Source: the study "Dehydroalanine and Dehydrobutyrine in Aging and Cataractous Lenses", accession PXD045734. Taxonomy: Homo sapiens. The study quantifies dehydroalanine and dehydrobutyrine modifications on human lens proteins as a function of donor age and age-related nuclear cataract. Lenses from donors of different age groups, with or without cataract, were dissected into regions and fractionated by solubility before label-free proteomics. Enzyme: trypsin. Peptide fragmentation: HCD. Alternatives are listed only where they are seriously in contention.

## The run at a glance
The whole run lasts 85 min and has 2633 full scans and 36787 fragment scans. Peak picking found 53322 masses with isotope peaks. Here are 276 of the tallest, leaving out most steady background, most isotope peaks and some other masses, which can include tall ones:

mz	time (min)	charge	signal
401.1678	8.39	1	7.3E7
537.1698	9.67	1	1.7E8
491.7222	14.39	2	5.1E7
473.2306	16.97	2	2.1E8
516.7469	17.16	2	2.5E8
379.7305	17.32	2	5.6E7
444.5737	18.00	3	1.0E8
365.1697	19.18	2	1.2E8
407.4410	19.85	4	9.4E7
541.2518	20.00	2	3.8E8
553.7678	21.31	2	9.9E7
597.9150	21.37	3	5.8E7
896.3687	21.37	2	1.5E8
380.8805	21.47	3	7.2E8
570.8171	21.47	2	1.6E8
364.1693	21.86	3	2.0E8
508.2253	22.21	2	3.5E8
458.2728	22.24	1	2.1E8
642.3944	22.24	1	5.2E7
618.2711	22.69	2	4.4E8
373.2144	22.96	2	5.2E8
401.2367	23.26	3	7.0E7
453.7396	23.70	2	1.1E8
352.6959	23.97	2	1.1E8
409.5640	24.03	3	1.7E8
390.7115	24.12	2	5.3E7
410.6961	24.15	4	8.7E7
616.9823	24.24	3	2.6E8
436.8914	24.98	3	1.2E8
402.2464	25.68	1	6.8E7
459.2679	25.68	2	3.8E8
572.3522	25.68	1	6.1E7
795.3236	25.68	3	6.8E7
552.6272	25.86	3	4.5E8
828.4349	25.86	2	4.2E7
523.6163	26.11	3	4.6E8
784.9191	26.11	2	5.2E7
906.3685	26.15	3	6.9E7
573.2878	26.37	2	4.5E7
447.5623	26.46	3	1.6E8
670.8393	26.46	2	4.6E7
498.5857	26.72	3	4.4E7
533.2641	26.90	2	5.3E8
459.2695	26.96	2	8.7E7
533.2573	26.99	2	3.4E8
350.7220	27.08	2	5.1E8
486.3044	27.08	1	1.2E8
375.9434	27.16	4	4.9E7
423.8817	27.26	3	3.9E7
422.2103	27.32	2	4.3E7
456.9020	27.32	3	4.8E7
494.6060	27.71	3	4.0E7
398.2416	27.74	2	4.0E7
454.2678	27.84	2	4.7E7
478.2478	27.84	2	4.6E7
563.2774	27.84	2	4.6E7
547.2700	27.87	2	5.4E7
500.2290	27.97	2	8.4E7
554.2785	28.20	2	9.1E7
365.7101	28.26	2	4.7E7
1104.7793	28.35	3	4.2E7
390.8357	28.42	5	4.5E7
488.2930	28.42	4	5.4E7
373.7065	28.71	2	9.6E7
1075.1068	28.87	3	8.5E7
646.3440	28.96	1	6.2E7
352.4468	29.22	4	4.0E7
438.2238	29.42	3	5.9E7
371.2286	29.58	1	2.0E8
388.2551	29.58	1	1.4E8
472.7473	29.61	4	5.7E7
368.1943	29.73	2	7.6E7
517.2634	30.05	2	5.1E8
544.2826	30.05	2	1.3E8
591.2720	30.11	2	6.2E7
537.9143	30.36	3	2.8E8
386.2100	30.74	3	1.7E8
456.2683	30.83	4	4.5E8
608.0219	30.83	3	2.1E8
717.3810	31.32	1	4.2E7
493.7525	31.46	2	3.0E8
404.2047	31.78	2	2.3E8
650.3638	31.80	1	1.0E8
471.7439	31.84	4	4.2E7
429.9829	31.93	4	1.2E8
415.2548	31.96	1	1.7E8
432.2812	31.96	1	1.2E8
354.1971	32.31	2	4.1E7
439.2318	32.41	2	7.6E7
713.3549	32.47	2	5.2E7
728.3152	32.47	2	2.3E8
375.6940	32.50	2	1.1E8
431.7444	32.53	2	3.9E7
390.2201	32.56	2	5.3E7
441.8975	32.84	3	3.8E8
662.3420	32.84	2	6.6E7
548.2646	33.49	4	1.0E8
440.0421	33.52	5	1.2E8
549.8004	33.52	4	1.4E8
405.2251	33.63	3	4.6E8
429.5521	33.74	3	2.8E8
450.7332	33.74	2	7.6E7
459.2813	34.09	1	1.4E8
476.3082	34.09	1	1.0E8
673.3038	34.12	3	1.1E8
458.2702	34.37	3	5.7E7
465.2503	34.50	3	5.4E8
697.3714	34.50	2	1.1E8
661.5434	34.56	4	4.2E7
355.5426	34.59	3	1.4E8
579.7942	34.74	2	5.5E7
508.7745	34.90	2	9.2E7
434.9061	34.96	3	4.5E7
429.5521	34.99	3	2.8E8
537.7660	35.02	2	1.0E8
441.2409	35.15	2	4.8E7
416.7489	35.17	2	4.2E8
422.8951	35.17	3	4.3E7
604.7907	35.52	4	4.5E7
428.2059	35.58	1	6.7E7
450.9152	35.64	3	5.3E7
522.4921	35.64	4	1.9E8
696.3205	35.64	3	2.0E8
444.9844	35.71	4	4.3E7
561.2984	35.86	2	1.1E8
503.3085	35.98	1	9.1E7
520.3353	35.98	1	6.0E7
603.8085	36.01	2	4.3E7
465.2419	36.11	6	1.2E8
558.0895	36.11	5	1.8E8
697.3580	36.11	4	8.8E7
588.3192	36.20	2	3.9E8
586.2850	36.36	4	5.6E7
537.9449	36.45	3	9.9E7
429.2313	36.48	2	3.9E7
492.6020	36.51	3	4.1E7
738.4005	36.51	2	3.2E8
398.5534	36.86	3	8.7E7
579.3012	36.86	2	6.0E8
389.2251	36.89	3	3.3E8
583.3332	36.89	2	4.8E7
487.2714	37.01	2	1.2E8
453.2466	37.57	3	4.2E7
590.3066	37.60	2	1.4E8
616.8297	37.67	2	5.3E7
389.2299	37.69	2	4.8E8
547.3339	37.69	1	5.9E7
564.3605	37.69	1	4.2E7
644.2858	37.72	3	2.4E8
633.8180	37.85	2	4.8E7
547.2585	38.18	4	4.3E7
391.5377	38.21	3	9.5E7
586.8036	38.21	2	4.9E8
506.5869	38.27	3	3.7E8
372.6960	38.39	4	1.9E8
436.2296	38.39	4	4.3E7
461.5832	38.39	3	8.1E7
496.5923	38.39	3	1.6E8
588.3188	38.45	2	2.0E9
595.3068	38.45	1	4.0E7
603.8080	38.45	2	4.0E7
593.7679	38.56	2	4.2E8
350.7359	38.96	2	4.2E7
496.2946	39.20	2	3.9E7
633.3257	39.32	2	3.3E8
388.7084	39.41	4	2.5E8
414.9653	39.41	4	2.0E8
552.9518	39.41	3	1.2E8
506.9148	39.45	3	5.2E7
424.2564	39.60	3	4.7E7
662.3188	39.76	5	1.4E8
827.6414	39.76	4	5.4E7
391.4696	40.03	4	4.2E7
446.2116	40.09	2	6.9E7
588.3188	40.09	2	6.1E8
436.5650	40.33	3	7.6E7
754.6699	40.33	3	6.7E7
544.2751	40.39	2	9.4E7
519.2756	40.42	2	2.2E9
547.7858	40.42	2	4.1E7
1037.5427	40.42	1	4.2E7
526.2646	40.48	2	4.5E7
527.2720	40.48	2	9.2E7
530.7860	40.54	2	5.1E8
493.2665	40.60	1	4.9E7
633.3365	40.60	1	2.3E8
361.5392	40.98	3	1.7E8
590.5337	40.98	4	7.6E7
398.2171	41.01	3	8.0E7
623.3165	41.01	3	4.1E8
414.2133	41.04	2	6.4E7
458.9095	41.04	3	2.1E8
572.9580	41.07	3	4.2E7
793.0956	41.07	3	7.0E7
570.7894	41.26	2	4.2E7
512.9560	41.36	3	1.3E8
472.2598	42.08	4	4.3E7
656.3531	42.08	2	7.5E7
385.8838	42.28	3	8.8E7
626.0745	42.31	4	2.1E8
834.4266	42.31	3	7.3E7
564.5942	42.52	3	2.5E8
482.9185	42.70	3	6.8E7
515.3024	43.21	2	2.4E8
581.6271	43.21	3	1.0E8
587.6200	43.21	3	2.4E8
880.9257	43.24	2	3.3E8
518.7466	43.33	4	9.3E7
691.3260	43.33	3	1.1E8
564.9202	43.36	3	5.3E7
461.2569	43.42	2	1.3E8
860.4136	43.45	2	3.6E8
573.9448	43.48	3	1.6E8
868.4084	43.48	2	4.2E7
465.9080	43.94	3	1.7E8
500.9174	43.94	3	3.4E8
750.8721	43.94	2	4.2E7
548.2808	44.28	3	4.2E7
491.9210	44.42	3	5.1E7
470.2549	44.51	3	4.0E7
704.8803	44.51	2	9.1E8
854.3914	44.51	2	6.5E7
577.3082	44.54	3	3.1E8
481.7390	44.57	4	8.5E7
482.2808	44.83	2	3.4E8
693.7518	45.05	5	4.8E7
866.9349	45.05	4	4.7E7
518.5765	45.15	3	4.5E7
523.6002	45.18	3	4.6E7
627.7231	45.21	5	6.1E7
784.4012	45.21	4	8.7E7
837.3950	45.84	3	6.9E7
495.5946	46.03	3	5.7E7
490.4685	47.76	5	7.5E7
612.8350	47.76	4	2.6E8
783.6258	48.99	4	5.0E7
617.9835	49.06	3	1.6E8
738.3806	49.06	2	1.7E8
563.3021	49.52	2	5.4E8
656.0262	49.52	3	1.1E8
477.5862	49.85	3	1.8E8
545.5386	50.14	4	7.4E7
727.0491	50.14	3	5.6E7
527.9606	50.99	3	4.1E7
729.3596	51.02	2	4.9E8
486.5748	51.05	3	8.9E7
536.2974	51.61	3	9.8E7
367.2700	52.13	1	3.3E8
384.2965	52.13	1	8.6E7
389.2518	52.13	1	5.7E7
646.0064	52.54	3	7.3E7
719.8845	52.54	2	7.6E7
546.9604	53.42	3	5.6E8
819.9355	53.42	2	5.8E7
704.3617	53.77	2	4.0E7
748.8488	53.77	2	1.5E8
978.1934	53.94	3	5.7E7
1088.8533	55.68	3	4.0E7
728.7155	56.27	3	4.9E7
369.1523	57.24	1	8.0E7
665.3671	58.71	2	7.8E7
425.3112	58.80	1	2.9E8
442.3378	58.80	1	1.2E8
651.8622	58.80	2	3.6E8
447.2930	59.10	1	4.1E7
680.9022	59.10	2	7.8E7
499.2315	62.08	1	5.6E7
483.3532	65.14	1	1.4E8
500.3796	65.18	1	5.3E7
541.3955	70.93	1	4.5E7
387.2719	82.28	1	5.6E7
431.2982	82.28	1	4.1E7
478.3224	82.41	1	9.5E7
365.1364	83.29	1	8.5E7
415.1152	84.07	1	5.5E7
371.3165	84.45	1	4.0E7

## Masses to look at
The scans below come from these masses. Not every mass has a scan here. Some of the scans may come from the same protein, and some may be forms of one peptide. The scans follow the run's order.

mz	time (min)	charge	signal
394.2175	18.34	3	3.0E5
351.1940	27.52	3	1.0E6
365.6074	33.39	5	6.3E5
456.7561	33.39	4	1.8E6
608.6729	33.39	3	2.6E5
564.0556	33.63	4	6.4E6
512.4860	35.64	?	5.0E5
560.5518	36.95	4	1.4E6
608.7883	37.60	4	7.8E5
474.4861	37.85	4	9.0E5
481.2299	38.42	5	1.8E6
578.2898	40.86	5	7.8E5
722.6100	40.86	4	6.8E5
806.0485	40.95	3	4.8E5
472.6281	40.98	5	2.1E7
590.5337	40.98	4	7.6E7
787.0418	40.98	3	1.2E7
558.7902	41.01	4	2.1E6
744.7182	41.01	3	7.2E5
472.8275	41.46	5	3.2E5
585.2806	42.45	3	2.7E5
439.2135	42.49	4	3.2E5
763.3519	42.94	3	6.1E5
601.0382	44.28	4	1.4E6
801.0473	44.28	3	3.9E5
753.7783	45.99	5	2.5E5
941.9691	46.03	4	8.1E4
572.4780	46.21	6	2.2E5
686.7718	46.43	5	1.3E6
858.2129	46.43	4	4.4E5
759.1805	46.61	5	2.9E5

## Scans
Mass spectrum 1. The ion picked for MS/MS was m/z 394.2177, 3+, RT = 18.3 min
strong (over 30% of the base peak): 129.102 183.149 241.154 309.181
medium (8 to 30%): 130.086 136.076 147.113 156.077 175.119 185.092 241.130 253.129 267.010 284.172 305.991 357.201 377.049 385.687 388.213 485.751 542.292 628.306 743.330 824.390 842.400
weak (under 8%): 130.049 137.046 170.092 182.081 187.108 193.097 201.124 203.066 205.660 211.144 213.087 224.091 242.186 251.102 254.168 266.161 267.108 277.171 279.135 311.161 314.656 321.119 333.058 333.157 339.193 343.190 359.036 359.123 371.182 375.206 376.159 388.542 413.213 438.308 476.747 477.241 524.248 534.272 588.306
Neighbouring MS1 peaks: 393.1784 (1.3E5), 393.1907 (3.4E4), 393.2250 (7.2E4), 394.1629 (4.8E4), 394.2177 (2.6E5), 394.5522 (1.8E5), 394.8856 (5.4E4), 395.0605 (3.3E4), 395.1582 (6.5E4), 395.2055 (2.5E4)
Top hit: PIKVDSQEHK (99%)
From: Beta-crystallin B2 (CRYBB2, P43320)
Peak assignments: 129.102: y1-H2O | 183.149: a2 | 842.400: y7 | 485.751: y8(2+) | 130.086: y1-NH3 | 147.113: y1 | 284.172: y2 | 743.330: y6 | 628.306: y5 | 542.292: y9(2+) | 824.390: y7-H2O | 388.213: prec-H2O(3+) | 477.241: y8-NH3(2+) | 266.161: y2-H2O | 413.213: y3 | 211.144: b2 | 388.542: prec-NH3(3+) | 314.656: y5(2+) | 277.171: b5(2+) | 476.747: y8-H2O(2+) | 524.248: y4-NH3 | 438.308: b4

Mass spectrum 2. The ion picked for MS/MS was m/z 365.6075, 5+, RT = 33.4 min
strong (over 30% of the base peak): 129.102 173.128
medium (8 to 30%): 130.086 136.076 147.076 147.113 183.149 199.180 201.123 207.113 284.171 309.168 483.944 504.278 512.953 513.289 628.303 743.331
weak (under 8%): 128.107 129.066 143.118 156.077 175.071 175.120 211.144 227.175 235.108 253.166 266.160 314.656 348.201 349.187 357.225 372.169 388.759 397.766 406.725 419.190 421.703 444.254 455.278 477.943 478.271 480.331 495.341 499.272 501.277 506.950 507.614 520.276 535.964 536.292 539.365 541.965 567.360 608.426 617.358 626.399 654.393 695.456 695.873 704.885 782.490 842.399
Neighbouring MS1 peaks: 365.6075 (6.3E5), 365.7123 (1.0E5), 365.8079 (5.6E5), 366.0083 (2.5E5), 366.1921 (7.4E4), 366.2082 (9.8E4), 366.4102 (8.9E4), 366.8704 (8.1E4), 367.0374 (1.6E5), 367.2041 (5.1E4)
Relative to scan 1, the neutral mass is about 643.37 Da heavier. Shared peaks include that scan's y1, y2, y5, y5(2+), y6 and y7.
Top hit: SLSSLRPIKVDSQEHK (99%)
From: Beta-crystallin B2 (CRYBB2, P43320)
Peak assignments: 173.128: a2 | 129.102: y1-H2O | 743.331: y6 | 201.123: b2 | 513.289: y13(3+)+i | 147.076: int(SS-CO) | 512.953: y13(3+) | 147.113: y1 | 628.303: y5 | 284.171: y2 | 483.944: y12(3+) | 130.086: y1-NH3 | 207.113: y3(2+) | 183.149: int(PI-CO) | 541.965: y14(3+) | 175.071: int(SS) | 421.703: y7(2+) | 348.201: y15(5+) | 842.399: y7 | 444.254: int(SSLR) | 266.160: y2-H2O | 495.341: int(RPIK) | 314.656: y5(2+) | 372.169: y6(2+) | 357.225: int(SLR) | 480.331: int(LRPI) | 211.144: int(PI)

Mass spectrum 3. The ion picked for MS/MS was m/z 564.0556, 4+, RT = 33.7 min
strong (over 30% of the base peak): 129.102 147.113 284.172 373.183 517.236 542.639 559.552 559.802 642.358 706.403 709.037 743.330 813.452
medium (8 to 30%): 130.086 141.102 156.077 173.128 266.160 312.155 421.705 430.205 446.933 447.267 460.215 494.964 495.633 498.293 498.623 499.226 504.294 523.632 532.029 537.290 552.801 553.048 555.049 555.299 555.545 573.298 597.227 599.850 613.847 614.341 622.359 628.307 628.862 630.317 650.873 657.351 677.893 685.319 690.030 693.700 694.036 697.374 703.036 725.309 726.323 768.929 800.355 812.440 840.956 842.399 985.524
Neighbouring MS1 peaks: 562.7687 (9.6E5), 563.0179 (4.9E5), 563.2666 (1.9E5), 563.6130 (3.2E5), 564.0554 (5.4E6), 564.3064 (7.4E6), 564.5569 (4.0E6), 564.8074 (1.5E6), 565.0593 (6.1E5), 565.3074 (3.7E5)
Against scan 2, this peptide measures about 429.19 Da heavier. Recurring here: that scan's y1, y2, y5, y6, y7 and y7(2+). Moved by the same mass: scan 2's b2 to 630.317 (b5 here).
Top hit: [Carbamidomethyl]-RTDSLSSLRPIKVDSQEHK (60%); alternatively RTD[Carbamidomethyl]SLSSLRPIKVDSQEHK (10%)
From: Beta-crystallin B2 (CRYBB2, P43320), if the peptide is right
Peak assignments (first sequence): 559.802: prec-NH3(4+) | 706.403: b12(2+) | 129.102: y1-H2O | 559.552: prec-H2O(4+) | 517.236: b4 | 743.330: y6 | 284.172: y2 | 813.452: b14(2+) | 147.113: y1 | 642.358: b11(2+) | 542.639: b14(3+) | 628.307: y5 | 703.036: b18(3+) | 130.086: y1-NH3 | 504.294: b13(3+) | 430.205: b3 | 630.317: b5 | 614.341: b16(3+) | 266.160: y2-H2O | 537.290: b9(2+) | 842.399: y7 | 985.524: b17(2+) | 812.440: y14(2+) | 421.705: y7(2+) | 657.351: b17(3+) | 499.226: b4-H2O | 768.929: y13(2+)

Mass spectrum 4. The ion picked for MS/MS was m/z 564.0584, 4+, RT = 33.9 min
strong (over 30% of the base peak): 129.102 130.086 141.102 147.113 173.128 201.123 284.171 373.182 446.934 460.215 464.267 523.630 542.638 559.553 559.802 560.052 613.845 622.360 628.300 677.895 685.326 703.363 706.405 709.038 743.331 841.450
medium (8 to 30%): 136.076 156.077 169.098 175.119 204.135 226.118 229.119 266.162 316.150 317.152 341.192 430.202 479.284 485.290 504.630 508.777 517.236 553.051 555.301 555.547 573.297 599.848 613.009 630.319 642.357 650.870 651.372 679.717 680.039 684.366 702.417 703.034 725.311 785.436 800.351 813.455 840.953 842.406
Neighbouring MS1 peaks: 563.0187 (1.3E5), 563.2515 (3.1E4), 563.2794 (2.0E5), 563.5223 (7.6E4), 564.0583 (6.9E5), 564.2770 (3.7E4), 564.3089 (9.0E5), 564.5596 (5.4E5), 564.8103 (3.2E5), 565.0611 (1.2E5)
Against scan 2, this peptide measures about 429.20 Da heavier. Recurring here: scan 2's y1, y2, y5, y6 and y7.
Top hit: RTDSLSSLRPIK[Carbamidomethyl]VDSQEHK (70%)
From: Beta-crystallin B2 (CRYBB2, P43320), if the peptide is right
Peak assignments: 559.802: prec-NH3(4+) | 129.102: y1-H2O | 560.052: prec-NH3(4+)+i | 706.405: b12(2+) | 559.553: prec-H2O(4+) | 373.182: b3 | 743.331: y6 | 628.300: y5 | 460.215: b4 | 542.638: b14(3+) | 613.845: b11(2+) | 284.171: y2 | 703.363: b18(3+)+i | 147.113: y1 | 130.086: y1-NH3 | 841.450: y14(2+)+i | 813.455: b14(2+) | 508.777: b9(2+) | 266.162: y2-H2O | 840.953: y14(2+) | 316.150: int(DSL) | 573.297: b5 | 703.034: b18(3+) | 842.406: y7

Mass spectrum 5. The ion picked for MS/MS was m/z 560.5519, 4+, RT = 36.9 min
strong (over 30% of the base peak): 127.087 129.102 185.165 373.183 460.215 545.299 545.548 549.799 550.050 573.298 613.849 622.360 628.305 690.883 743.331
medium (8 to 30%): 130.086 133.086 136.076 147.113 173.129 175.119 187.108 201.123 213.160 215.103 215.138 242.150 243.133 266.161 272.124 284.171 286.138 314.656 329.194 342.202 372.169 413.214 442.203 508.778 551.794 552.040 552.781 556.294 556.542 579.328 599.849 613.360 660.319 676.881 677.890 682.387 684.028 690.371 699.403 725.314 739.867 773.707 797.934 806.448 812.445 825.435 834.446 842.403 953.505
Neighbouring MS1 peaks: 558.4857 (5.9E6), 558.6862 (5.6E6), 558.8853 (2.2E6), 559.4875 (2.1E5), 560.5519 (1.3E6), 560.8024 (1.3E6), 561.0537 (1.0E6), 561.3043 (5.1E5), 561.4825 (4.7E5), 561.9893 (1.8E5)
Against scan 2, the neutral mass is about 415.18 Da heavier. Recurring here: that scan's y1, y2, y5, y5(2+), y6, y6(2+) and y7.
Top hit: RTDSLSSLRPIK[Carbamyl]VDSQEHK (90%)
From: Beta-crystallin B2 (CRYBB2, P43320)
Peak assignments: 460.215: b4 | 743.331: y6 | 690.883: b12-NH3(2+) | 129.102: y1-H2O | 613.849: b11(2+) | 628.305: y5 | 373.183: b3 | 573.298: b5 | 173.129: int(SL-CO) | 284.171: y2 | 147.113: y1 | 797.934: b14-NH3(2+) | 314.656: y5(2+) | 508.778: b9(2+) | 842.403: y7 | 825.435: y14-NH3(2+) | 556.294: y14(3+) | 699.403: b12(2+) | 187.108: int(VD-CO) | 130.086: y1-NH3 | 372.169: y6(2+) | 266.161: y2-H2O | 690.371: y11(2+) | 806.448: b14(2+) | 201.123: int(SL) | 725.314: y6-H2O | 413.214: y3 | 215.103: int(VD) | 442.203: b4-H2O

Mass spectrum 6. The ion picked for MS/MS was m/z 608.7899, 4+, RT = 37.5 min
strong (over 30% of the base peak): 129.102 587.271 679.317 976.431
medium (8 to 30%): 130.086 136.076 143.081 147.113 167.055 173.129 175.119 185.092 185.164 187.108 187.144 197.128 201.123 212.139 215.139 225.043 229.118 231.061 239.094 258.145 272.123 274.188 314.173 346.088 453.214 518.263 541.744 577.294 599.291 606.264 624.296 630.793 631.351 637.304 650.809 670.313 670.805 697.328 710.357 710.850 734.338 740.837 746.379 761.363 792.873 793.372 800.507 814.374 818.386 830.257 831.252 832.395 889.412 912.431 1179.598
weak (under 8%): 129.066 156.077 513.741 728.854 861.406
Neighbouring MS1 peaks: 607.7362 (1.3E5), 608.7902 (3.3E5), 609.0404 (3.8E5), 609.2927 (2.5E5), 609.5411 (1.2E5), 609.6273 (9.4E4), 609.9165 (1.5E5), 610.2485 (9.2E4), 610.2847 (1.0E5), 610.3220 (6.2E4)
Top hit: KM[Oxidation]EIIDDDVPSFH[Carbamidomethyl]AHGYQEK (50%); alternatively KM[Oxidation]EIIDDDVPSFHAH[Carbamidomethyl]GYQEK (25%)
From: Beta-crystallin B2 (CRYBB2, P43320), if the peptide is right
Peak assignments (first sequence): 679.317: y11(2+) | 129.102: y1-H2O | 976.431: b8 | 587.271: y9(2+) | 630.793: y10(2+) | 453.214: y11(3+) | 518.263: b4 | 346.088: int(DDD) | 136.076: imm Y | 912.431: b8-CH4SO | 147.113: y1 | 231.061: int(DD) | 624.296: y5 | 814.374: y7-H2O | 197.128: int(VP) | 670.805: y11-NH3(2+) | 229.118: int(ID) | 130.086: y1-NH3 | 185.092: int(PS) | 631.351: b5 | 258.145: y2-H2O | 201.123: int(ID-CO) | 832.395: y7 | 734.338: int(PSFH[Carbamidomethyl]AH) | 212.139: b2-CH4SO | 746.379: b6 | 670.313: y11-H2O(2+) | 761.363: y6 | 513.741: y8(2+) | 728.854: y12(2+) | 861.406: b7

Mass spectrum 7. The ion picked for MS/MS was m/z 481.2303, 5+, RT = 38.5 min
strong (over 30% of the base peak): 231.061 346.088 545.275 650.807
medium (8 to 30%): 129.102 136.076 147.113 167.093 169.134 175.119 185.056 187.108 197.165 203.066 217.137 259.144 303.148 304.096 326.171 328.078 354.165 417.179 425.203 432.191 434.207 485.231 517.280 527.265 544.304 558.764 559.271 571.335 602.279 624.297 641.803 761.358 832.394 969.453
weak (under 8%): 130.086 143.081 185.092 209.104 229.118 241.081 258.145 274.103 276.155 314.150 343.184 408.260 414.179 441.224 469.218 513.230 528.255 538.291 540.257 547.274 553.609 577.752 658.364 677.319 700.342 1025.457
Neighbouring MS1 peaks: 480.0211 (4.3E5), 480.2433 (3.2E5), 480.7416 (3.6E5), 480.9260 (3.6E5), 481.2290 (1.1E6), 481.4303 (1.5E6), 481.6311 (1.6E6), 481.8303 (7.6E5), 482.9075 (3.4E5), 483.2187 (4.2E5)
Top hit: K[Carbamyl]MEIIDDDVPSFHAHGYQEK (60%); alternatively [Carbamyl]-KMEIIDDDVPSFHAHGYQEK (25%)
From: Beta-crystallin B2 (CRYBB2, P43320)
Peak assignments (first sequence): 650.807: y11(2+) | 545.275: b4 | 346.088: int(DDD) | 231.061: int(DD) | 203.066: int(DD-CO) | 434.207: y11(3+) | 832.394: y7 | 432.191: b3 | 129.102: y1-H2O | 602.279: y10(2+) | 761.358: y6 | 624.297: y5 | 517.280: a4 | 147.113: y1 | 485.231: y8(2+) | 559.271: y9(2+)+i | 969.453: y8 | 303.148: b2 | 558.764: y9(2+) | 641.803: y11-H2O(2+) | 136.076: imm Y | 527.265: b4-H2O | 130.086: y1-NH3 | 185.092: int(PS) | 540.257: int(PSFHA) | 258.145: y2-H2O | 229.118: int(ID) | 414.179: b3-H2O | 700.342: y12(2+) | 276.155: y2 | 469.218: int(PSFH) | 677.319: int(PSFHAH) | 209.104: int(HA) | 658.364: b5

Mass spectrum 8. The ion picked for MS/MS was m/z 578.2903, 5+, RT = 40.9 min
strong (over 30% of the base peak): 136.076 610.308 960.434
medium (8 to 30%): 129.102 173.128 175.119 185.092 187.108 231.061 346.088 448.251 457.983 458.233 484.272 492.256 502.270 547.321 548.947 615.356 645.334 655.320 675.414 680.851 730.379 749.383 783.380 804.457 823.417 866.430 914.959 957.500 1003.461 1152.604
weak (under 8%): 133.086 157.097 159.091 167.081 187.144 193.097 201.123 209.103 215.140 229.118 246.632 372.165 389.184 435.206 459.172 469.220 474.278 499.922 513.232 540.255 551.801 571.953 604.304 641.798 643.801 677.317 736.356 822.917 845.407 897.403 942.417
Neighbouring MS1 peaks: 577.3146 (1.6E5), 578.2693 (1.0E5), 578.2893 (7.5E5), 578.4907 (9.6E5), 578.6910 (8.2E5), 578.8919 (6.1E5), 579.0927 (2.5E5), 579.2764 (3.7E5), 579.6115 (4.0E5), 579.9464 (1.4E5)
Top hit: KMEIIDDDVPSFHAHGYQEKVSSVR (99%)
From: Beta-crystallin B2 (CRYBB2, P43320)
Peak assignments: 610.308: y16(3+) | 960.434: b8 | 136.076: imm Y | 502.270: b4 | 547.321: y5 | 448.251: y4 | 645.334: y11(2+) | 346.088: int(DDD) | 680.851: y12(2+) | 914.959: y16(2+) | 175.119: y1 | 615.356: b5 | 749.383: y13(2+) | 231.061: int(DD) | 804.457: y7 | 866.430: y15(2+) | 187.108: int(VS) | 823.417: y14(2+)+i | 548.947: y14(3+) | 675.414: y6 | 1152.604: y10 | 185.092: int(PS) | 730.379: b6 | 201.123: int(ID-CO) | 822.917: y14(2+) | 389.184: b3 | 157.097: int(PS-CO) | 209.103: int(HA) | 845.407: b7 | 499.922: y13(3+) | 167.081: int(PS-H2O) | 540.255: int(PSFHA) | 229.118: int(ID) | 372.165: int(SFH) | 474.278: a4 | 942.417: b8-H2O | 677.317: int(PSFHAH) | 459.172: int(IDDD) | 469.220: int(PSFH)

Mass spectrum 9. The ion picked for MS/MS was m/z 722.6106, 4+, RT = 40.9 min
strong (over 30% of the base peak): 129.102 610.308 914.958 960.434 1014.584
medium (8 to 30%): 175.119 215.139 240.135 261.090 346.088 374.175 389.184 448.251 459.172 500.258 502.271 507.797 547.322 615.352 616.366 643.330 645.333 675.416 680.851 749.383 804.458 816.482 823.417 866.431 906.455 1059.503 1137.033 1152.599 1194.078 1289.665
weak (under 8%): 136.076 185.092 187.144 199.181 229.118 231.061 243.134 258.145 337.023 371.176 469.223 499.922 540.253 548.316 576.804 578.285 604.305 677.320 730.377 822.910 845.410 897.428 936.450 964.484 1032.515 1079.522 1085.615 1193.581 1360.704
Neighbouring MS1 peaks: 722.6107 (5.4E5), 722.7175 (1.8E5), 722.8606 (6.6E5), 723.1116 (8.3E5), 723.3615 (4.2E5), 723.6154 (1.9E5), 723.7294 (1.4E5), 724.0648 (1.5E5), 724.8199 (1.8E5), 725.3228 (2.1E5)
The same neutral mass as scan 8, in a different charge state and at about the same time. The peaks in common include scan 8's y11(2+), y12(2+), y13(2+), y13(3+), y14(2+), y15(2+), y16(2+) and y16(3+).
Top hit: KMEIIDDDVPSFHAHGYQEKVSSVR (98%)
From: Beta-crystallin B2 (CRYBB2, P43320)
Peak assignments: 914.958: y16(2+) | 610.308: y16(3+) | 960.434: b8 | 547.322: y5 | 645.333: y11(2+) | 448.251: y4 | 749.383: y13(2+) | 261.090: int(ME) | 1137.033: y20(2+) | 346.088: int(DDD) | 1152.599: y10 | 866.431: y15(2+) | 1059.503: b9 | 175.119: y1 | 215.139: int(EI-CO) | 680.851: y12(2+) | 615.352: b5 | 1194.078: y21(2+)+i | 502.271: b4 | 906.455: y16-NH3(2+) | 643.330: y17(3+) | 374.175: int(MEI) | 1289.665: y11 | 823.417: y14(2+)+i | 389.184: b3 | 240.135: int(EK-H2O) | 675.416: y6 | 500.258: y13(3+)+i | 459.172: int(IDDD) | 804.458: y7 | 822.910: y14(2+) | 964.484: y17(2+) | 1079.522: y19(2+) | 576.804: y10(2+) | 469.223: int(PSFH) | 499.922: y13(3+) | 231.061: int(DD) | 1360.704: y12 | 136.076: imm Y | 730.377: b6 | 1193.581: y21(2+) | 243.134: int(EI) | 845.410: b7 | 258.145: int(EK) | 540.253: int(PSFHA) | 185.092: int(PS) | 677.320: int(PSFHAH) | 229.118: int(ID) | 371.176: b3-H2O

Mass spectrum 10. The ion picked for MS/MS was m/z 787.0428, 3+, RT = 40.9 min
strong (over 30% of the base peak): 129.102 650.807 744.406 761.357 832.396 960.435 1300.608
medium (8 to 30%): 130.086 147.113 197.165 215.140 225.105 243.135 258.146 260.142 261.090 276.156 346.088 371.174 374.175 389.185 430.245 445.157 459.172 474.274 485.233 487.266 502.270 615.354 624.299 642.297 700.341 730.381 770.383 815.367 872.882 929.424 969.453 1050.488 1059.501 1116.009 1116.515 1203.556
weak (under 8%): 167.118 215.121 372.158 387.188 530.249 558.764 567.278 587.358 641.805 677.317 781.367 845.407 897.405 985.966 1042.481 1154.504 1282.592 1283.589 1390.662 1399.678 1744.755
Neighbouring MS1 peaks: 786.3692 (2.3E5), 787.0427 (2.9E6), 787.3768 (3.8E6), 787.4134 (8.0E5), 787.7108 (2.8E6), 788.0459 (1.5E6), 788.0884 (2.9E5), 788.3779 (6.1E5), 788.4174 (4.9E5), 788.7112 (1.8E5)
Relative to scan 9, this peptide measures about 528.31 Da lighter. Recurring here: that scan's b3, b4, b5, b6, b7, b8 and b9. Moved by the same mass: scan 9's y6 to 147.113 (y1 here), y7 to 276.156 (y2 here), y10 to 624.299 (y5 here), y11 to 761.357 (y6 here), y12 to 832.396 (y7 here).
Top hit: KMEIIDDDVPSFHAHGYQEK (99%)
From: Beta-crystallin B2 (CRYBB2, P43320)
Peak assignments: 129.102: y1-H2O | 1300.608: y11 | 650.807: y11(2+) | 761.357: y6 | 960.435: b8 | 832.396: y7 | 700.341: y12(2+) | 624.299: y5 | 261.090: int(ME) | 346.088: int(DDD) | 1059.501: b9 | 969.453: y8 | 929.424: y16(2+) | 502.270: b4 | 459.172: int(IDDD) | 1116.515: y9 | 374.175: int(MEI) | 147.113: y1 | 389.185: b3 | 258.146: y2-H2O | 872.882: y15(2+) | 260.142: b2 | 485.233: y8(2+) | 276.156: y2 | 130.086: y1-NH3 | 615.354: b5 | 1203.556: y10 | 1050.488: y18(2+) | 815.367: y14(2+) | 474.274: a4 | 371.174: b3-H2O | 243.135: int(EI) | 215.140: int(EI-CO) | 445.157: int(DDDV) | 1116.009: y19(2+) | 730.381: b6 | 642.297: y11-NH3(2+) | 387.188: y3-NH3 | 781.367: prec-NH3(3+) | 587.358: a5 | 677.317: int(PSFHAH) | 845.407: b7 | 985.966: y17(2+) | 641.805: y11-H2O(2+) | 1390.662: b12 | 567.278: y4 | 1042.481: b18(2+) | 1399.678: y12 | 1283.589: y11-NH3 | 372.158: b3-NH3 | 1744.755: y15 | 1282.592: y11-H2O | 558.764: y9(2+)

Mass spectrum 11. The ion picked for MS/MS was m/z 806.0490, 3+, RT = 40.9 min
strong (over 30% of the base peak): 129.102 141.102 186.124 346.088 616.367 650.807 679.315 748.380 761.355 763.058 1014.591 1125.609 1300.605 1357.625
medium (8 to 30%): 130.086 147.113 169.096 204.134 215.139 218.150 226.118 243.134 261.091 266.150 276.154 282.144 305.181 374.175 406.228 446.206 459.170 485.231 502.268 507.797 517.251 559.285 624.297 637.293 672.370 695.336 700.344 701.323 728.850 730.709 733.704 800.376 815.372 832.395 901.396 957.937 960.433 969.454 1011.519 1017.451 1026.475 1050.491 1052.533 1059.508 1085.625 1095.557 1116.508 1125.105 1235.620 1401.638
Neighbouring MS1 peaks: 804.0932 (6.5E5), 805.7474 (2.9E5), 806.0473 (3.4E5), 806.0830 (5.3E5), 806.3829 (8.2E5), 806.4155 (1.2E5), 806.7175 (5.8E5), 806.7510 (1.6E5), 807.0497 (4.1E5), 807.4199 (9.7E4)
Top hit: unknown

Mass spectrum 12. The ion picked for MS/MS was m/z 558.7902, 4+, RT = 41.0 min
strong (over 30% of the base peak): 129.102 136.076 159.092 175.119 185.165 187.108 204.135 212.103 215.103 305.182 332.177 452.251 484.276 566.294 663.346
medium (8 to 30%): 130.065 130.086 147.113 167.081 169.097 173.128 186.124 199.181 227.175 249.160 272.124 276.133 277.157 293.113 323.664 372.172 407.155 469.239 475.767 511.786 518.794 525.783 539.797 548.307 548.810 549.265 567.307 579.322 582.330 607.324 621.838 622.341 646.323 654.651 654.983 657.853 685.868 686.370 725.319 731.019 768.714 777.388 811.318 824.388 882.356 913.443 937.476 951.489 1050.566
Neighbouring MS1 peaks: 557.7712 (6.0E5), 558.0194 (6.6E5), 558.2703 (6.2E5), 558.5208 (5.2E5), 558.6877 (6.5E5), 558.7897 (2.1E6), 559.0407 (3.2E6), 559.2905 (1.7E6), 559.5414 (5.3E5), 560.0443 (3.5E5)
Top hit: VDSQEHKIILYENPNFTGK (99%)
From: Beta-crystallin B2 (CRYBB2, P43320)
Peak assignments: 136.076: imm Y | 663.346: y6 | 332.177: y6(2+) | 452.251: y4 | 129.102: y1-H2O | 566.294: y5 | 212.103: int(NP) | 305.182: y3 | 204.135: y2 | 215.103: b2 | 187.108: a2 | 249.160: int(LY-CO) | 293.113: int(YE) | 147.113: y1 | 777.388: y7 | 323.664: y6-NH3(2+) | 199.181: int(II-CO) | 646.323: y6-NH3 | 130.086: y1-NH3 | 227.175: int(II) | 525.783: b9(2+) | 937.476: b8 | 186.124: y2-H2O | 1050.566: b9 | 549.265: y5-NH3 | 582.330: b10(2+) | 277.157: int(LY) | 469.239: b8(2+) | 824.388: b7 | 407.155: int(YEN)

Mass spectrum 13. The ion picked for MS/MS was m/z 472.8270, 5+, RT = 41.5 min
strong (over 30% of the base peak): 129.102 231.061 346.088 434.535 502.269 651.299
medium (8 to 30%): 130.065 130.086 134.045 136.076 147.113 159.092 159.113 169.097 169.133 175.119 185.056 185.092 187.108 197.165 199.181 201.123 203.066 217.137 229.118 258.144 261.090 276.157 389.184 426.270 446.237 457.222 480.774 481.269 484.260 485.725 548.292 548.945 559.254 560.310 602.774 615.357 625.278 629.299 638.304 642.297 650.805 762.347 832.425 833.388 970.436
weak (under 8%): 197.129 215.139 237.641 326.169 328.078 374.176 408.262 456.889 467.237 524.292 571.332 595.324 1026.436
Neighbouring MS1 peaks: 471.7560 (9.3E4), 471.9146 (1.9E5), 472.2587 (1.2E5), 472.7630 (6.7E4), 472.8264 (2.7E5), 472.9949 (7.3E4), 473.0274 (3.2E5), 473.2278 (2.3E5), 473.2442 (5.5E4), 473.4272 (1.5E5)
Against scan 10, the neutral mass is about 0.99 Da heavier. Recurring here: scan 10's b3, b4, b5, y1 and y2. Moved by the same mass, divided by the ion's charge: that scan's y5 to 625.278, y6 to 762.347, y7 to 833.388, y8 to 970.436, y8(2+) to 485.725.
Top hit: KMEIIDDDVPSFHAHGYQ[Deamidated]EK (95%)
From: Beta-crystallin B2 (CRYBB2, P43320)
Peak assignments: 651.299: y11(2+) | 502.269: b4 | 346.088: int(DDD) | 129.102: y1-H2O | 231.061: int(DD) | 434.535: y11(3+) | 203.066: int(DD-CO) | 602.774: y10(2+) | 147.113: y1 | 833.388: y7 | 169.133: int(VP-CO) | 389.184: b3 | 258.144: y2-H2O | 136.076: imm Y | 130.086: y1-NH3 | 485.725: y8(2+) | 276.157: y2 | 762.347: y6 | 642.297: y11-H2O(2+) | 201.123: int(ID-CO) | 559.254: y9(2+) | 185.092: int(PS) | 625.278: y5 | 229.118: int(ID) | 970.436: y8 | 484.260: b4-H2O | 261.090: int(ME) | 615.357: b5 | 374.176: int(MEI) | 197.129: int(VP)

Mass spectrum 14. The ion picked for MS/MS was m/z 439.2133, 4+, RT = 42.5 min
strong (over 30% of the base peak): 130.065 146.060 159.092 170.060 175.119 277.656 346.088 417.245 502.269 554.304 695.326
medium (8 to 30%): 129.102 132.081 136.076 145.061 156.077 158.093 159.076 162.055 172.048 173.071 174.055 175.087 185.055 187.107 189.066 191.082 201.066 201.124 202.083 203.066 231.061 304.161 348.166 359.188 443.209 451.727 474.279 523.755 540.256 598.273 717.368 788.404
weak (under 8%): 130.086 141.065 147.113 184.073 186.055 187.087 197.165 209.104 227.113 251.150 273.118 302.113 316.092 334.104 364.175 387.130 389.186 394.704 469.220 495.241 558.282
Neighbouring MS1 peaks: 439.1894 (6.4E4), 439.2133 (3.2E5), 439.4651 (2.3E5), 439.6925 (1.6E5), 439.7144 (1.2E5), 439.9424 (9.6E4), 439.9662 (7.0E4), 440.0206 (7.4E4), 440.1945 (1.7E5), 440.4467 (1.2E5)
Compared with scan 10, the neutral mass is about 605.28 Da lighter. The peaks in common include that scan's b3 and b4. Shifted by that mass: scan 10's y6 to 156.077 (y1 here), y7 to 227.113 (y2 here), y8 to 364.175 (y3 here), y10 to 598.273 (y5 here), y11 to 695.326 (y6 here).
Top hit: KMEIIDDDVPSFHAH (90%)
From: Beta-crystallin B2 (CRYBB2, P43320)
Peak assignments: 695.326: y6 | 502.269: b4 | 348.166: y6(2+) | 156.077: y1 | 598.273: y5 | 389.186: b3 | 364.175: y3 | 209.104: y2-H2O | 227.113: y2

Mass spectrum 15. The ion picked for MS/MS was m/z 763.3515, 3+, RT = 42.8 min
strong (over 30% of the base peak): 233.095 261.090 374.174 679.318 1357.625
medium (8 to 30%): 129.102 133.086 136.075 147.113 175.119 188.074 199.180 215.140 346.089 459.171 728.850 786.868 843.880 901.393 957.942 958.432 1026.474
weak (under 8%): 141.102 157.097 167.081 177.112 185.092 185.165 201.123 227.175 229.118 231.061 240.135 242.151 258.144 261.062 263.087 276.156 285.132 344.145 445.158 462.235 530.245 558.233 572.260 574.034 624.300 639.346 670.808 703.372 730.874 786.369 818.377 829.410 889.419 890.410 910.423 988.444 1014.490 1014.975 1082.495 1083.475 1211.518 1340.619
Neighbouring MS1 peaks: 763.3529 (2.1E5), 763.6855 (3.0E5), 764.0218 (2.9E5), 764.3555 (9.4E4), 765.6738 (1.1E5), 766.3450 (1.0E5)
Relative to scan 10, the neutral mass is about 71.07 Da lighter. Recurring here: scan 10's y1, y2 and y5.
Top hit: MEIIDDDVPSFHAH[Carbamidomethyl]GYQEK (75%)
From: Beta-crystallin B2 (CRYBB2, P43320), if the peptide is right
Peak assignments: 261.090: b2 | 679.318: y11(2+) | 233.095: a2 | 1357.625: y11 | 374.174: b3 | 901.393: y15(2+) | 346.089: int(DDD) | 129.102: y1-H2O | 728.850: y12(2+) | 136.075: imm Y | 199.180: int(II-CO) | 957.942: y16(2+) | 459.171: int(IDDD) | 843.880: y14(2+) | 786.868: y13(2+)+i | 147.113: y1 | 1026.474: y8 | 1014.490: y17(2+) | 285.132: int(FH) | 786.369: y13(2+) | 227.175: int(II) | 185.092: int(PS) | 445.158: int(DDDV) | 670.808: y11-NH3(2+) | 258.144: y2-H2O | 344.145: int(IDD) | 624.300: y5 | 276.156: y2 | 201.123: int(ID-CO) | 231.061: int(DD) | 167.081: int(PS-H2O) | 229.118: int(ID) | 889.419: y7 | 157.097: int(PS-CO) | 818.377: y6 | 1340.619: y11-NH3

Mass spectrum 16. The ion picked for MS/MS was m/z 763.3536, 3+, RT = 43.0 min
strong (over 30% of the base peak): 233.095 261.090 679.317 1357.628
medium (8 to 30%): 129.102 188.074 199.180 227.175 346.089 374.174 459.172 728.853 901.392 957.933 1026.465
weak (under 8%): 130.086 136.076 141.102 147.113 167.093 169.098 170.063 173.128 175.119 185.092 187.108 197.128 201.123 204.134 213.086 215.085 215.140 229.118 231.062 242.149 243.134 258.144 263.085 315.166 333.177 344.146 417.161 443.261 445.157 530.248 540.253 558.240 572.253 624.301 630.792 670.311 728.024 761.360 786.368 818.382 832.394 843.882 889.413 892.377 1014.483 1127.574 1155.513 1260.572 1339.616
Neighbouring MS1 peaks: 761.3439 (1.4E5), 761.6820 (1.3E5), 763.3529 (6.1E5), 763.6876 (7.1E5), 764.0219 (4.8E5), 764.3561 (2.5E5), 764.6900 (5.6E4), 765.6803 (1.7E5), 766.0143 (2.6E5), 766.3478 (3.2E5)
Top hit: no confident match

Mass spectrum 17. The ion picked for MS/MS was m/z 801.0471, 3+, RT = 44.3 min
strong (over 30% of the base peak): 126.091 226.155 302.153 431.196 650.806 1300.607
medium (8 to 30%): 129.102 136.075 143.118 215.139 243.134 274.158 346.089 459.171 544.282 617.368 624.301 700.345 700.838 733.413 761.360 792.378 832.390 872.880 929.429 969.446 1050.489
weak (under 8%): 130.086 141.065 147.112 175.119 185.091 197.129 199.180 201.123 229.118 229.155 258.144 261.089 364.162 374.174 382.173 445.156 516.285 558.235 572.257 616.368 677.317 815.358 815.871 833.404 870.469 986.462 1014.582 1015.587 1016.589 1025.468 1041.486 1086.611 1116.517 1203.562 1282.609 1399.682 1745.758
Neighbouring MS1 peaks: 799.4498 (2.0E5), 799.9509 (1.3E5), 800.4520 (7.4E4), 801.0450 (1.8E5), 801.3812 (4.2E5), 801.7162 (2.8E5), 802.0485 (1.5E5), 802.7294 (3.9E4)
Against scan 10, this peptide measures about 42.01 Da heavier. Recurring here: that scan's y11, y11(2+), y12, y12(2+), y14(2+), y15(2+), y16(2+) and y18(2+). Moved by the same mass: scan 10's b2 to 302.153, b3 to 431.196, b4 to 544.282.
Top hit: K[Acetyl]MEIIDDDVPSFHAHGYQEK (90%)
From: Beta-crystallin B2 (CRYBB2, P43320)
Peak assignments: 126.091: imm K(ac)-NH3 | 1300.607: y11 | 431.196: b3 | 302.153: b2 | 650.806: y11(2+) | 459.171: int(IDDD) | 929.429: y16(2+) | 129.102: y1-H2O | 143.118: a1 | 872.880: y15(2+) | 346.089: int(DDD) | 215.139: int(EI-CO) | 700.345: y12(2+) | 544.282: b4 | 761.360: y6 | 274.158: a2 | 624.301: y5 | 832.390: y7 | 969.446: y8 | 136.075: imm Y | 1050.489: y18(2+) | 243.134: int(EI) | 1116.517: y9 | 374.174: int(MEI) | 445.156: int(DDDV) | 261.089: int(ME) | 229.118: int(ID) | 258.144: y2-H2O | 1041.486: y18-H2O(2+) | 1399.682: y12 | 1282.609: y11-H2O | 185.091: int(PS) | 130.086: y1-NH3 | 516.285: a4 | 815.358: y14(2+) | 147.112: y1 | 197.129: int(VP) | 201.123: int(ID-CO) | 1203.562: y10 | 677.317: int(PSFHAH)

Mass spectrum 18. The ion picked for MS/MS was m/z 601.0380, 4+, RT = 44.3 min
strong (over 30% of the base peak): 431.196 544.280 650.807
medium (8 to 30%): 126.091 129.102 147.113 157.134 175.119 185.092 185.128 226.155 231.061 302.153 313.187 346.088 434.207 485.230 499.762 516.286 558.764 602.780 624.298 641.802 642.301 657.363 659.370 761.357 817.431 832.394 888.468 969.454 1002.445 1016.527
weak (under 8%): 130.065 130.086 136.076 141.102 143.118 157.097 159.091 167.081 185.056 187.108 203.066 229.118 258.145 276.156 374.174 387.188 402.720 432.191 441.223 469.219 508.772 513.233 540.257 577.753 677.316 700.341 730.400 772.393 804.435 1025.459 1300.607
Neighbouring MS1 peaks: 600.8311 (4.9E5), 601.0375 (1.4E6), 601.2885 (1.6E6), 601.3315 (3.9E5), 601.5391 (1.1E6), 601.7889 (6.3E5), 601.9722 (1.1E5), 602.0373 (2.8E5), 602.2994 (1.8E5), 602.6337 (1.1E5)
Top hit: K[Acetyl]MEIIDDDVPSFHAHGYQEK (45%); alternatively [Acetyl]-KMEIIDDDVPSFHAHGYQEK (40%)
From: Beta-crystallin B2 (CRYBB2, P43320)
Peak assignments (first sequence): 650.807: y11(2+) | 431.196: b3 | 544.280: b4 | 434.207: y11(3+) | 302.153: b2 | 231.061: int(DD) | 761.357: y6 | 346.088: int(DDD) | 624.298: y5 | 832.394: y7 | 129.102: y1-H2O | 126.091: imm K(ac)-NH3 | 1002.445: b8 | 657.363: b5 | 485.230: y8(2+) | 185.092: int(PS) | 558.764: y9(2+) | 147.113: y1 | 969.454: y8 | 516.286: a4 | 642.301: y11-H2O(2+)+i | 641.802: y11-H2O(2+) | 258.145: y2-H2O | 540.257: int(PSFHA) | 276.156: y2 | 143.118: a1 | 136.076: imm Y | 677.316: int(PSFHAH) | 469.219: int(PSFH) | 157.097: int(PS-CO) | 130.086: y1-NH3 | 374.174: int(MEI) | 229.118: int(ID) | 700.341: y12(2+) | 772.393: b6 | 167.081: int(PS-H2O) | 203.066: int(DD-CO) | 1300.607: y11 | 387.188: y3-NH3

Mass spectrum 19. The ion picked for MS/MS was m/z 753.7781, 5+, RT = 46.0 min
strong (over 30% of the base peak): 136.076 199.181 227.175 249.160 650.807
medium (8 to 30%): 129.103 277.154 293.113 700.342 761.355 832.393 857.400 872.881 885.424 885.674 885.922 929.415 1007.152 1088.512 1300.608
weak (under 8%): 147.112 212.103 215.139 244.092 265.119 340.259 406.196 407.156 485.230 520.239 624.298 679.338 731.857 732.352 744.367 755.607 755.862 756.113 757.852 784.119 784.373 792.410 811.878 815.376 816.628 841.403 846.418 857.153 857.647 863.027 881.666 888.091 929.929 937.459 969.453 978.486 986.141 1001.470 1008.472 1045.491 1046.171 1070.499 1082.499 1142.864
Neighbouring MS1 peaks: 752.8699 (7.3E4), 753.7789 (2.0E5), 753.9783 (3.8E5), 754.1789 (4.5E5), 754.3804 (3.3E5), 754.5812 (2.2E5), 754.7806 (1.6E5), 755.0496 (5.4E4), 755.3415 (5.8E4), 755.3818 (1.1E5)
Compared with scan 10, the neutral mass is about 1405.75 Da heavier. Recurring here: that scan's y8, y8(2+), y11, y11(2+), y12(2+), y14(2+), y15(2+) and y16(2+).
Top hit: IILYENPNFTGKKM[Oxidation]EIIDDDVPSFHAHGYQEK (90%)
From: Beta-crystallin B2 (CRYBB2, P43320)
Peak assignments: 199.181: a2 | 227.175: b2 | 650.807: y11(2+) | 249.160: int(LY-CO) | 136.076: imm Y | 1300.608: y11 | 700.342: y12(2+) | 277.154: int(LY) | 1007.152: y26(3+) | 129.103: y1-H2O | 872.881: y15(2+) | 832.393: y7 | 761.355: y6 | 293.113: int(YE) | 929.415: y16(2+) | 406.196: int(LYE) | 265.119: int(YE-CO) | 969.453: y8 | 624.298: y5 | 407.156: int(YEN) | 147.112: y1 | 815.376: y14(2+) | 520.239: int(LYEN) | 212.103: int(NP) | 340.259: b3 | 757.852: y13(2+) | 244.092: int(EN) | 978.486: b25(3+) | 485.230: y8(2+)

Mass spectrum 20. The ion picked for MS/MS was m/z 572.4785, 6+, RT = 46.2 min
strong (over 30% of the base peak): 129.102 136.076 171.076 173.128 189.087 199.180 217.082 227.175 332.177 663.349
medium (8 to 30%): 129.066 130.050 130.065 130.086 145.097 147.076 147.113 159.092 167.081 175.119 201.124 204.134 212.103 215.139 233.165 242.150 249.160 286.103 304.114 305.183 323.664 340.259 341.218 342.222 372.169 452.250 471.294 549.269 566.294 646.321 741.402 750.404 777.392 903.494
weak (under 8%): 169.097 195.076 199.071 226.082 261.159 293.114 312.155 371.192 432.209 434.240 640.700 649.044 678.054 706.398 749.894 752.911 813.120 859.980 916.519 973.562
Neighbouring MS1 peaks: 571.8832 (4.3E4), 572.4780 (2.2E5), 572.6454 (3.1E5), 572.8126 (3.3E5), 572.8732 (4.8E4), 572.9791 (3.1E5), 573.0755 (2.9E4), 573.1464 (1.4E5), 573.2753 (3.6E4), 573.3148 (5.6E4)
Compared with scan 12, the neutral mass is about 1197.70 Da heavier. Recurring here: scan 12's y1, y2, y3, y4, y5, y6, y6(2+) and y7.
Top hit: TDSLSSLRPIKVDSQEHKIILYENPNFTGK (90%)
From: Beta-crystallin B2 (CRYBB2, P43320)
Peak assignments: 136.076: imm Y | 332.177: y6(2+) | 663.349: y6 | 173.128: int(SL-CO) | 217.082: b2 | 199.180: int(II-CO) | 129.102: y1-H2O | 227.175: int(II) | 189.087: a2 | 452.250: y4 | 212.103: int(NP) | 305.183: y3 | 201.124: int(SL) | 566.294: y5 | 147.113: y1 | 204.134: y2 | 304.114: b3 | 130.086: y1-NH3 | 646.321: y6-NH3 | 741.402: b14-H2O(2+) | 750.404: b14(2+) | 286.103: b3-H2O | 323.664: y6-NH3(2+) | 340.259: int(IIL) | 777.392: y7 | 549.269: y5-NH3 | 293.114: int(YE) | 434.240: y4-H2O | 199.071: b2-H2O

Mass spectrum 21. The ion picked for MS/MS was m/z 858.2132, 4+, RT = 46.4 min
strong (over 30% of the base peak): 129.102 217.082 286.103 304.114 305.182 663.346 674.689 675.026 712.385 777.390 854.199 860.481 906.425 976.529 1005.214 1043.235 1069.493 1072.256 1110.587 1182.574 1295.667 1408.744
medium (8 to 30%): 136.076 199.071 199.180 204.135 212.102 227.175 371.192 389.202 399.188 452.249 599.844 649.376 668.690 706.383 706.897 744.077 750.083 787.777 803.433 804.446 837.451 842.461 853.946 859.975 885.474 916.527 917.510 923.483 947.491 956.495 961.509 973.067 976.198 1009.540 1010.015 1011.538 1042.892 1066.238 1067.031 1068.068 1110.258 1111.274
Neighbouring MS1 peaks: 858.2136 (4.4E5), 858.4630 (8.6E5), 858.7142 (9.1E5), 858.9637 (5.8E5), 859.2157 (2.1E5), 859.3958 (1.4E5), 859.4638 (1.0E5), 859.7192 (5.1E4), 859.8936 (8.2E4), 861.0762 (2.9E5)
Same neutral mass as scan 20, in a different charge state and at about the same time. Recurring here: that scan's b2, b3, y2, y3, y4, y6 and y7.
Top hit: TDSLSSLRPIKVDSQEHKIILYENPNFTGK (99%)
From: Beta-crystallin B2 (CRYBB2, P43320)
Peak assignments: 663.346: y6 | 1069.493: y9 | 1182.574: y10 | 675.026: b18(3+)+i | 217.082: b2 | 1043.235: y27(3+)+i | 1295.667: y11 | 712.385: b19(3+) | 777.390: y7 | 304.114: b3 | 129.102: y1-H2O | 1110.587: y29(3+)+i | 674.689: b18(3+) | 305.182: y3 | 906.425: y8 | 1005.214: y26(3+) | 1408.744: y12 | 286.103: b3-H2O | 854.199: prec-NH3(4+)+i | 976.529: y25(3+)+i | 750.083: b20(3+) | 204.135: y2 | 136.076: imm Y | 853.946: prec-NH3(4+) | 787.777: b21(3+) | 1042.892: y27(3+) | 947.491: b17(2+) | 1009.540: y17(2+) | 706.897: b13(2+) | 199.180: int(II-CO) | 212.102: int(NP) | 452.249: y4 | 399.188: b4-H2O | 1110.258: y29(3+) | 389.202: y7(2+) | 1067.031: y18(2+) | 649.376: b12(2+) | 976.198: y25(3+) | 1011.538: b18(2+) | 1068.068: b19(2+) | 837.451: y14(2+) | 199.071: b2-H2O | 227.175: int(II) | 599.844: b11(2+)

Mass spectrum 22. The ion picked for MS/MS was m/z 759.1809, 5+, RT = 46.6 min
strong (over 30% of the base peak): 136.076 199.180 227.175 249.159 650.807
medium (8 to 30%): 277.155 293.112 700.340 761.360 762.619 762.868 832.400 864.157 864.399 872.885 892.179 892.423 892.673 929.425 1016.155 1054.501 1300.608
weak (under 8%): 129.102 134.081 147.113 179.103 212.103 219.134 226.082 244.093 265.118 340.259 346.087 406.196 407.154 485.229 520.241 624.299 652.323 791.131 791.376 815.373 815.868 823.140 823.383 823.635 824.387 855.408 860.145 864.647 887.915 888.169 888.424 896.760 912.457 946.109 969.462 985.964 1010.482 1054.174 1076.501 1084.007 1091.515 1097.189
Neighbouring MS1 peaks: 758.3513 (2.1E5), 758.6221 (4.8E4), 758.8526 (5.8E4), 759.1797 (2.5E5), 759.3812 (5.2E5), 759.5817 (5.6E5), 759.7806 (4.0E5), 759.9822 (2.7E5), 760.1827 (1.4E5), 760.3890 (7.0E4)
Top hit: IILYENPNFTGK[Carbamyl]KMEIIDDDVPSFHAHGYQEK (45%); alternatively IILYENPNFTGKK[Carbamyl]MEIIDDDVPSFHAHGYQEK (40%)
From: Beta-crystallin B2 (CRYBB2, P43320)
Peak assignments (first sequence): 199.180: a2 | 227.175: b2 | 650.807: y11(2+) | 249.159: int(LY-CO) | 136.076: imm Y | 1016.155: y26(3+) | 277.155: int(LY) | 1300.608: y11 | 700.340: y12(2+) | 872.885: y15(2+) | 293.112: int(YE) | 929.425: y16(2+) | 832.400: y7 | 761.360: y6 | 1054.501: y27(3+)+i | 407.154: int(YEN) | 1097.189: y28(3+) | 624.299: y5 | 340.259: b3 | 129.102: y1-H2O | 212.103: int(NP) | 406.196: int(LYE) | 346.087: int(DDD) | 485.229: y8(2+) | 265.118: int(YE-CO) | 896.760: y23(3+) | 815.868: y14(2+)+i | 985.964: y17(2+) | 520.241: int(LYEN) | 244.093: int(EN) | 147.113: y1 | 815.373: y14(2+) | 226.082: int(EN-H2O) | 969.462: y8 | 1054.174: y27(3+)

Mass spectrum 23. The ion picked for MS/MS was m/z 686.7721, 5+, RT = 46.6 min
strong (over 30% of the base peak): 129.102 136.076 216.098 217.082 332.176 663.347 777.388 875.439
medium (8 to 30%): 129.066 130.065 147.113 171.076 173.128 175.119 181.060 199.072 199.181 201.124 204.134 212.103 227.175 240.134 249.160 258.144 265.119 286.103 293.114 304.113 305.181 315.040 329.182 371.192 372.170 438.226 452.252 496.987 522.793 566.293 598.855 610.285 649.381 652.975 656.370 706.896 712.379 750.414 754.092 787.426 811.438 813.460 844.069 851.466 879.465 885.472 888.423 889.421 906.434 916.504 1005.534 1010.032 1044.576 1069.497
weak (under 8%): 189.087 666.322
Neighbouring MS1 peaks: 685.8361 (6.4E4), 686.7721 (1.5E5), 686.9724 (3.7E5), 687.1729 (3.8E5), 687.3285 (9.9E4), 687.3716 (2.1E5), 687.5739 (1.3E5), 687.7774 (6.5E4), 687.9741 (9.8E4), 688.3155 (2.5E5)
Same neutral mass as scan 21, at another charge and at about the same time. The peaks in common include that scan's b19(3+), y2, y3, y4, y6, y7, y8 and y9.
Top hit: TDSLSSLRPIKVDSQEHKIILYENPNFTGK (99%)
From: Beta-crystallin B2 (CRYBB2, P43320)
Peak assignments: 663.347: y6 | 136.076: imm Y | 332.176: y6(2+) | 129.102: y1-H2O | 217.082: b2 | 777.388: y7 | 216.098: int(SQ) | 199.181: int(II-CO) | 305.181: y3 | 906.434: y8 | 452.252: y4 | 566.293: y5 | 201.124: int(SL) | 304.113: b3 | 212.103: int(NP) | 227.175: int(II) | 1069.497: y9 | 173.128: int(SL-CO) | 199.072: b2-H2O | 204.134: y2 | 706.896: b13(2+) | 293.114: int(YE) | 265.119: int(YE-CO) | 750.414: b14(2+) | 712.379: b19(3+) | 649.381: b12(2+) | 286.103: b3-H2O | 147.113: y1 | 787.426: y20(3+) | 888.423: y8-H2O | 189.087: a2

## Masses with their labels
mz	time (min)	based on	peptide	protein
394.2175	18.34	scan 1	PIKVDSQEHK	CRYBB2
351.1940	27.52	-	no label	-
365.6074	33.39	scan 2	SLSSLRPIKVDSQEHK	CRYBB2
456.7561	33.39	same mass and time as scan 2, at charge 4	SLSSLRPIKVDSQEHK	CRYBB2
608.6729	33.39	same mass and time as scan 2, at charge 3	SLSSLRPIKVDSQEHK	CRYBB2
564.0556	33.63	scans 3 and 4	RTDSLSSLRPIK[Carbamidomethyl]VDSQEHK (uncertain)	CRYBB2, if the peptide is right
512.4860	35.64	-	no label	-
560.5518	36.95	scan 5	RTDSLSSLRPIK[Carbamyl]VDSQEHK	CRYBB2
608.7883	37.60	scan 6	KM[Oxidation]EIIDDDVPSFH[Carbamidomethyl]AHGYQEK (uncertain)	CRYBB2, if the peptide is right
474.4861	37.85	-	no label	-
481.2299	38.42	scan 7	K[Carbamyl]MEIIDDDVPSFHAHGYQEK (site uncertain)	CRYBB2
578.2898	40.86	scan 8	KMEIIDDDVPSFHAHGYQEKVSSVR	CRYBB2
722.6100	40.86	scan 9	KMEIIDDDVPSFHAHGYQEKVSSVR	CRYBB2
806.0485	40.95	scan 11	no label	-
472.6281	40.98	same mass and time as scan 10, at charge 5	KMEIIDDDVPSFHAHGYQEK	CRYBB2
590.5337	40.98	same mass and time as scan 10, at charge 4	KMEIIDDDVPSFHAHGYQEK	CRYBB2
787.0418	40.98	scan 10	KMEIIDDDVPSFHAHGYQEK	CRYBB2
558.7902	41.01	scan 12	VDSQEHKIILYENPNFTGK	CRYBB2
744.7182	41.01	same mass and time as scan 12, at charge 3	VDSQEHKIILYENPNFTGK	CRYBB2
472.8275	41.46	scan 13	KMEIIDDDVPSFHAHGYQ[Deamidated]EK	CRYBB2
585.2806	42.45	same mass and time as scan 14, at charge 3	KMEIIDDDVPSFHAH	CRYBB2
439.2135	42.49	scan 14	KMEIIDDDVPSFHAH	CRYBB2
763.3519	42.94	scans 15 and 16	MEIIDDDVPSFHAH[Carbamidomethyl]GYQEK (uncertain)	CRYBB2, if the peptide is right
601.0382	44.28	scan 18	K[Acetyl]MEIIDDDVPSFHAHGYQEK (site uncertain)	CRYBB2
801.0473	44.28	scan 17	K[Acetyl]MEIIDDDVPSFHAHGYQEK	CRYBB2
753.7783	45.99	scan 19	IILYENPNFTGKKM[Oxidation]EIIDDDVPSFHAHGYQEK	CRYBB2
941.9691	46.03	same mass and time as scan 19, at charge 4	IILYENPNFTGKKM[Oxidation]EIIDDDVPSFHAHGYQEK	CRYBB2
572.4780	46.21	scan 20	TDSLSSLRPIKVDSQEHKIILYENPNFTGK	CRYBB2
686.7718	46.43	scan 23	TDSLSSLRPIKVDSQEHKIILYENPNFTGK	CRYBB2
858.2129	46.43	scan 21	TDSLSSLRPIKVDSQEHKIILYENPNFTGK	CRYBB2
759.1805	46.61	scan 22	IILYENPNFTGK[Carbamyl]KMEIIDDDVPSFHAHGYQEK (site uncertain)	CRYBB2

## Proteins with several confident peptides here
- Scans 1, 2, 5, 7, 8, 9, 10, 12, 13, 14, 17, 18, 19, 20, 21, 22 and 23: 9 peptides of Beta-crystallin B2 (CRYBB2, P43320). These scans cover residues 90-145 of its 205 residues. Scans 3, 4, 6 and 15 may belong here too.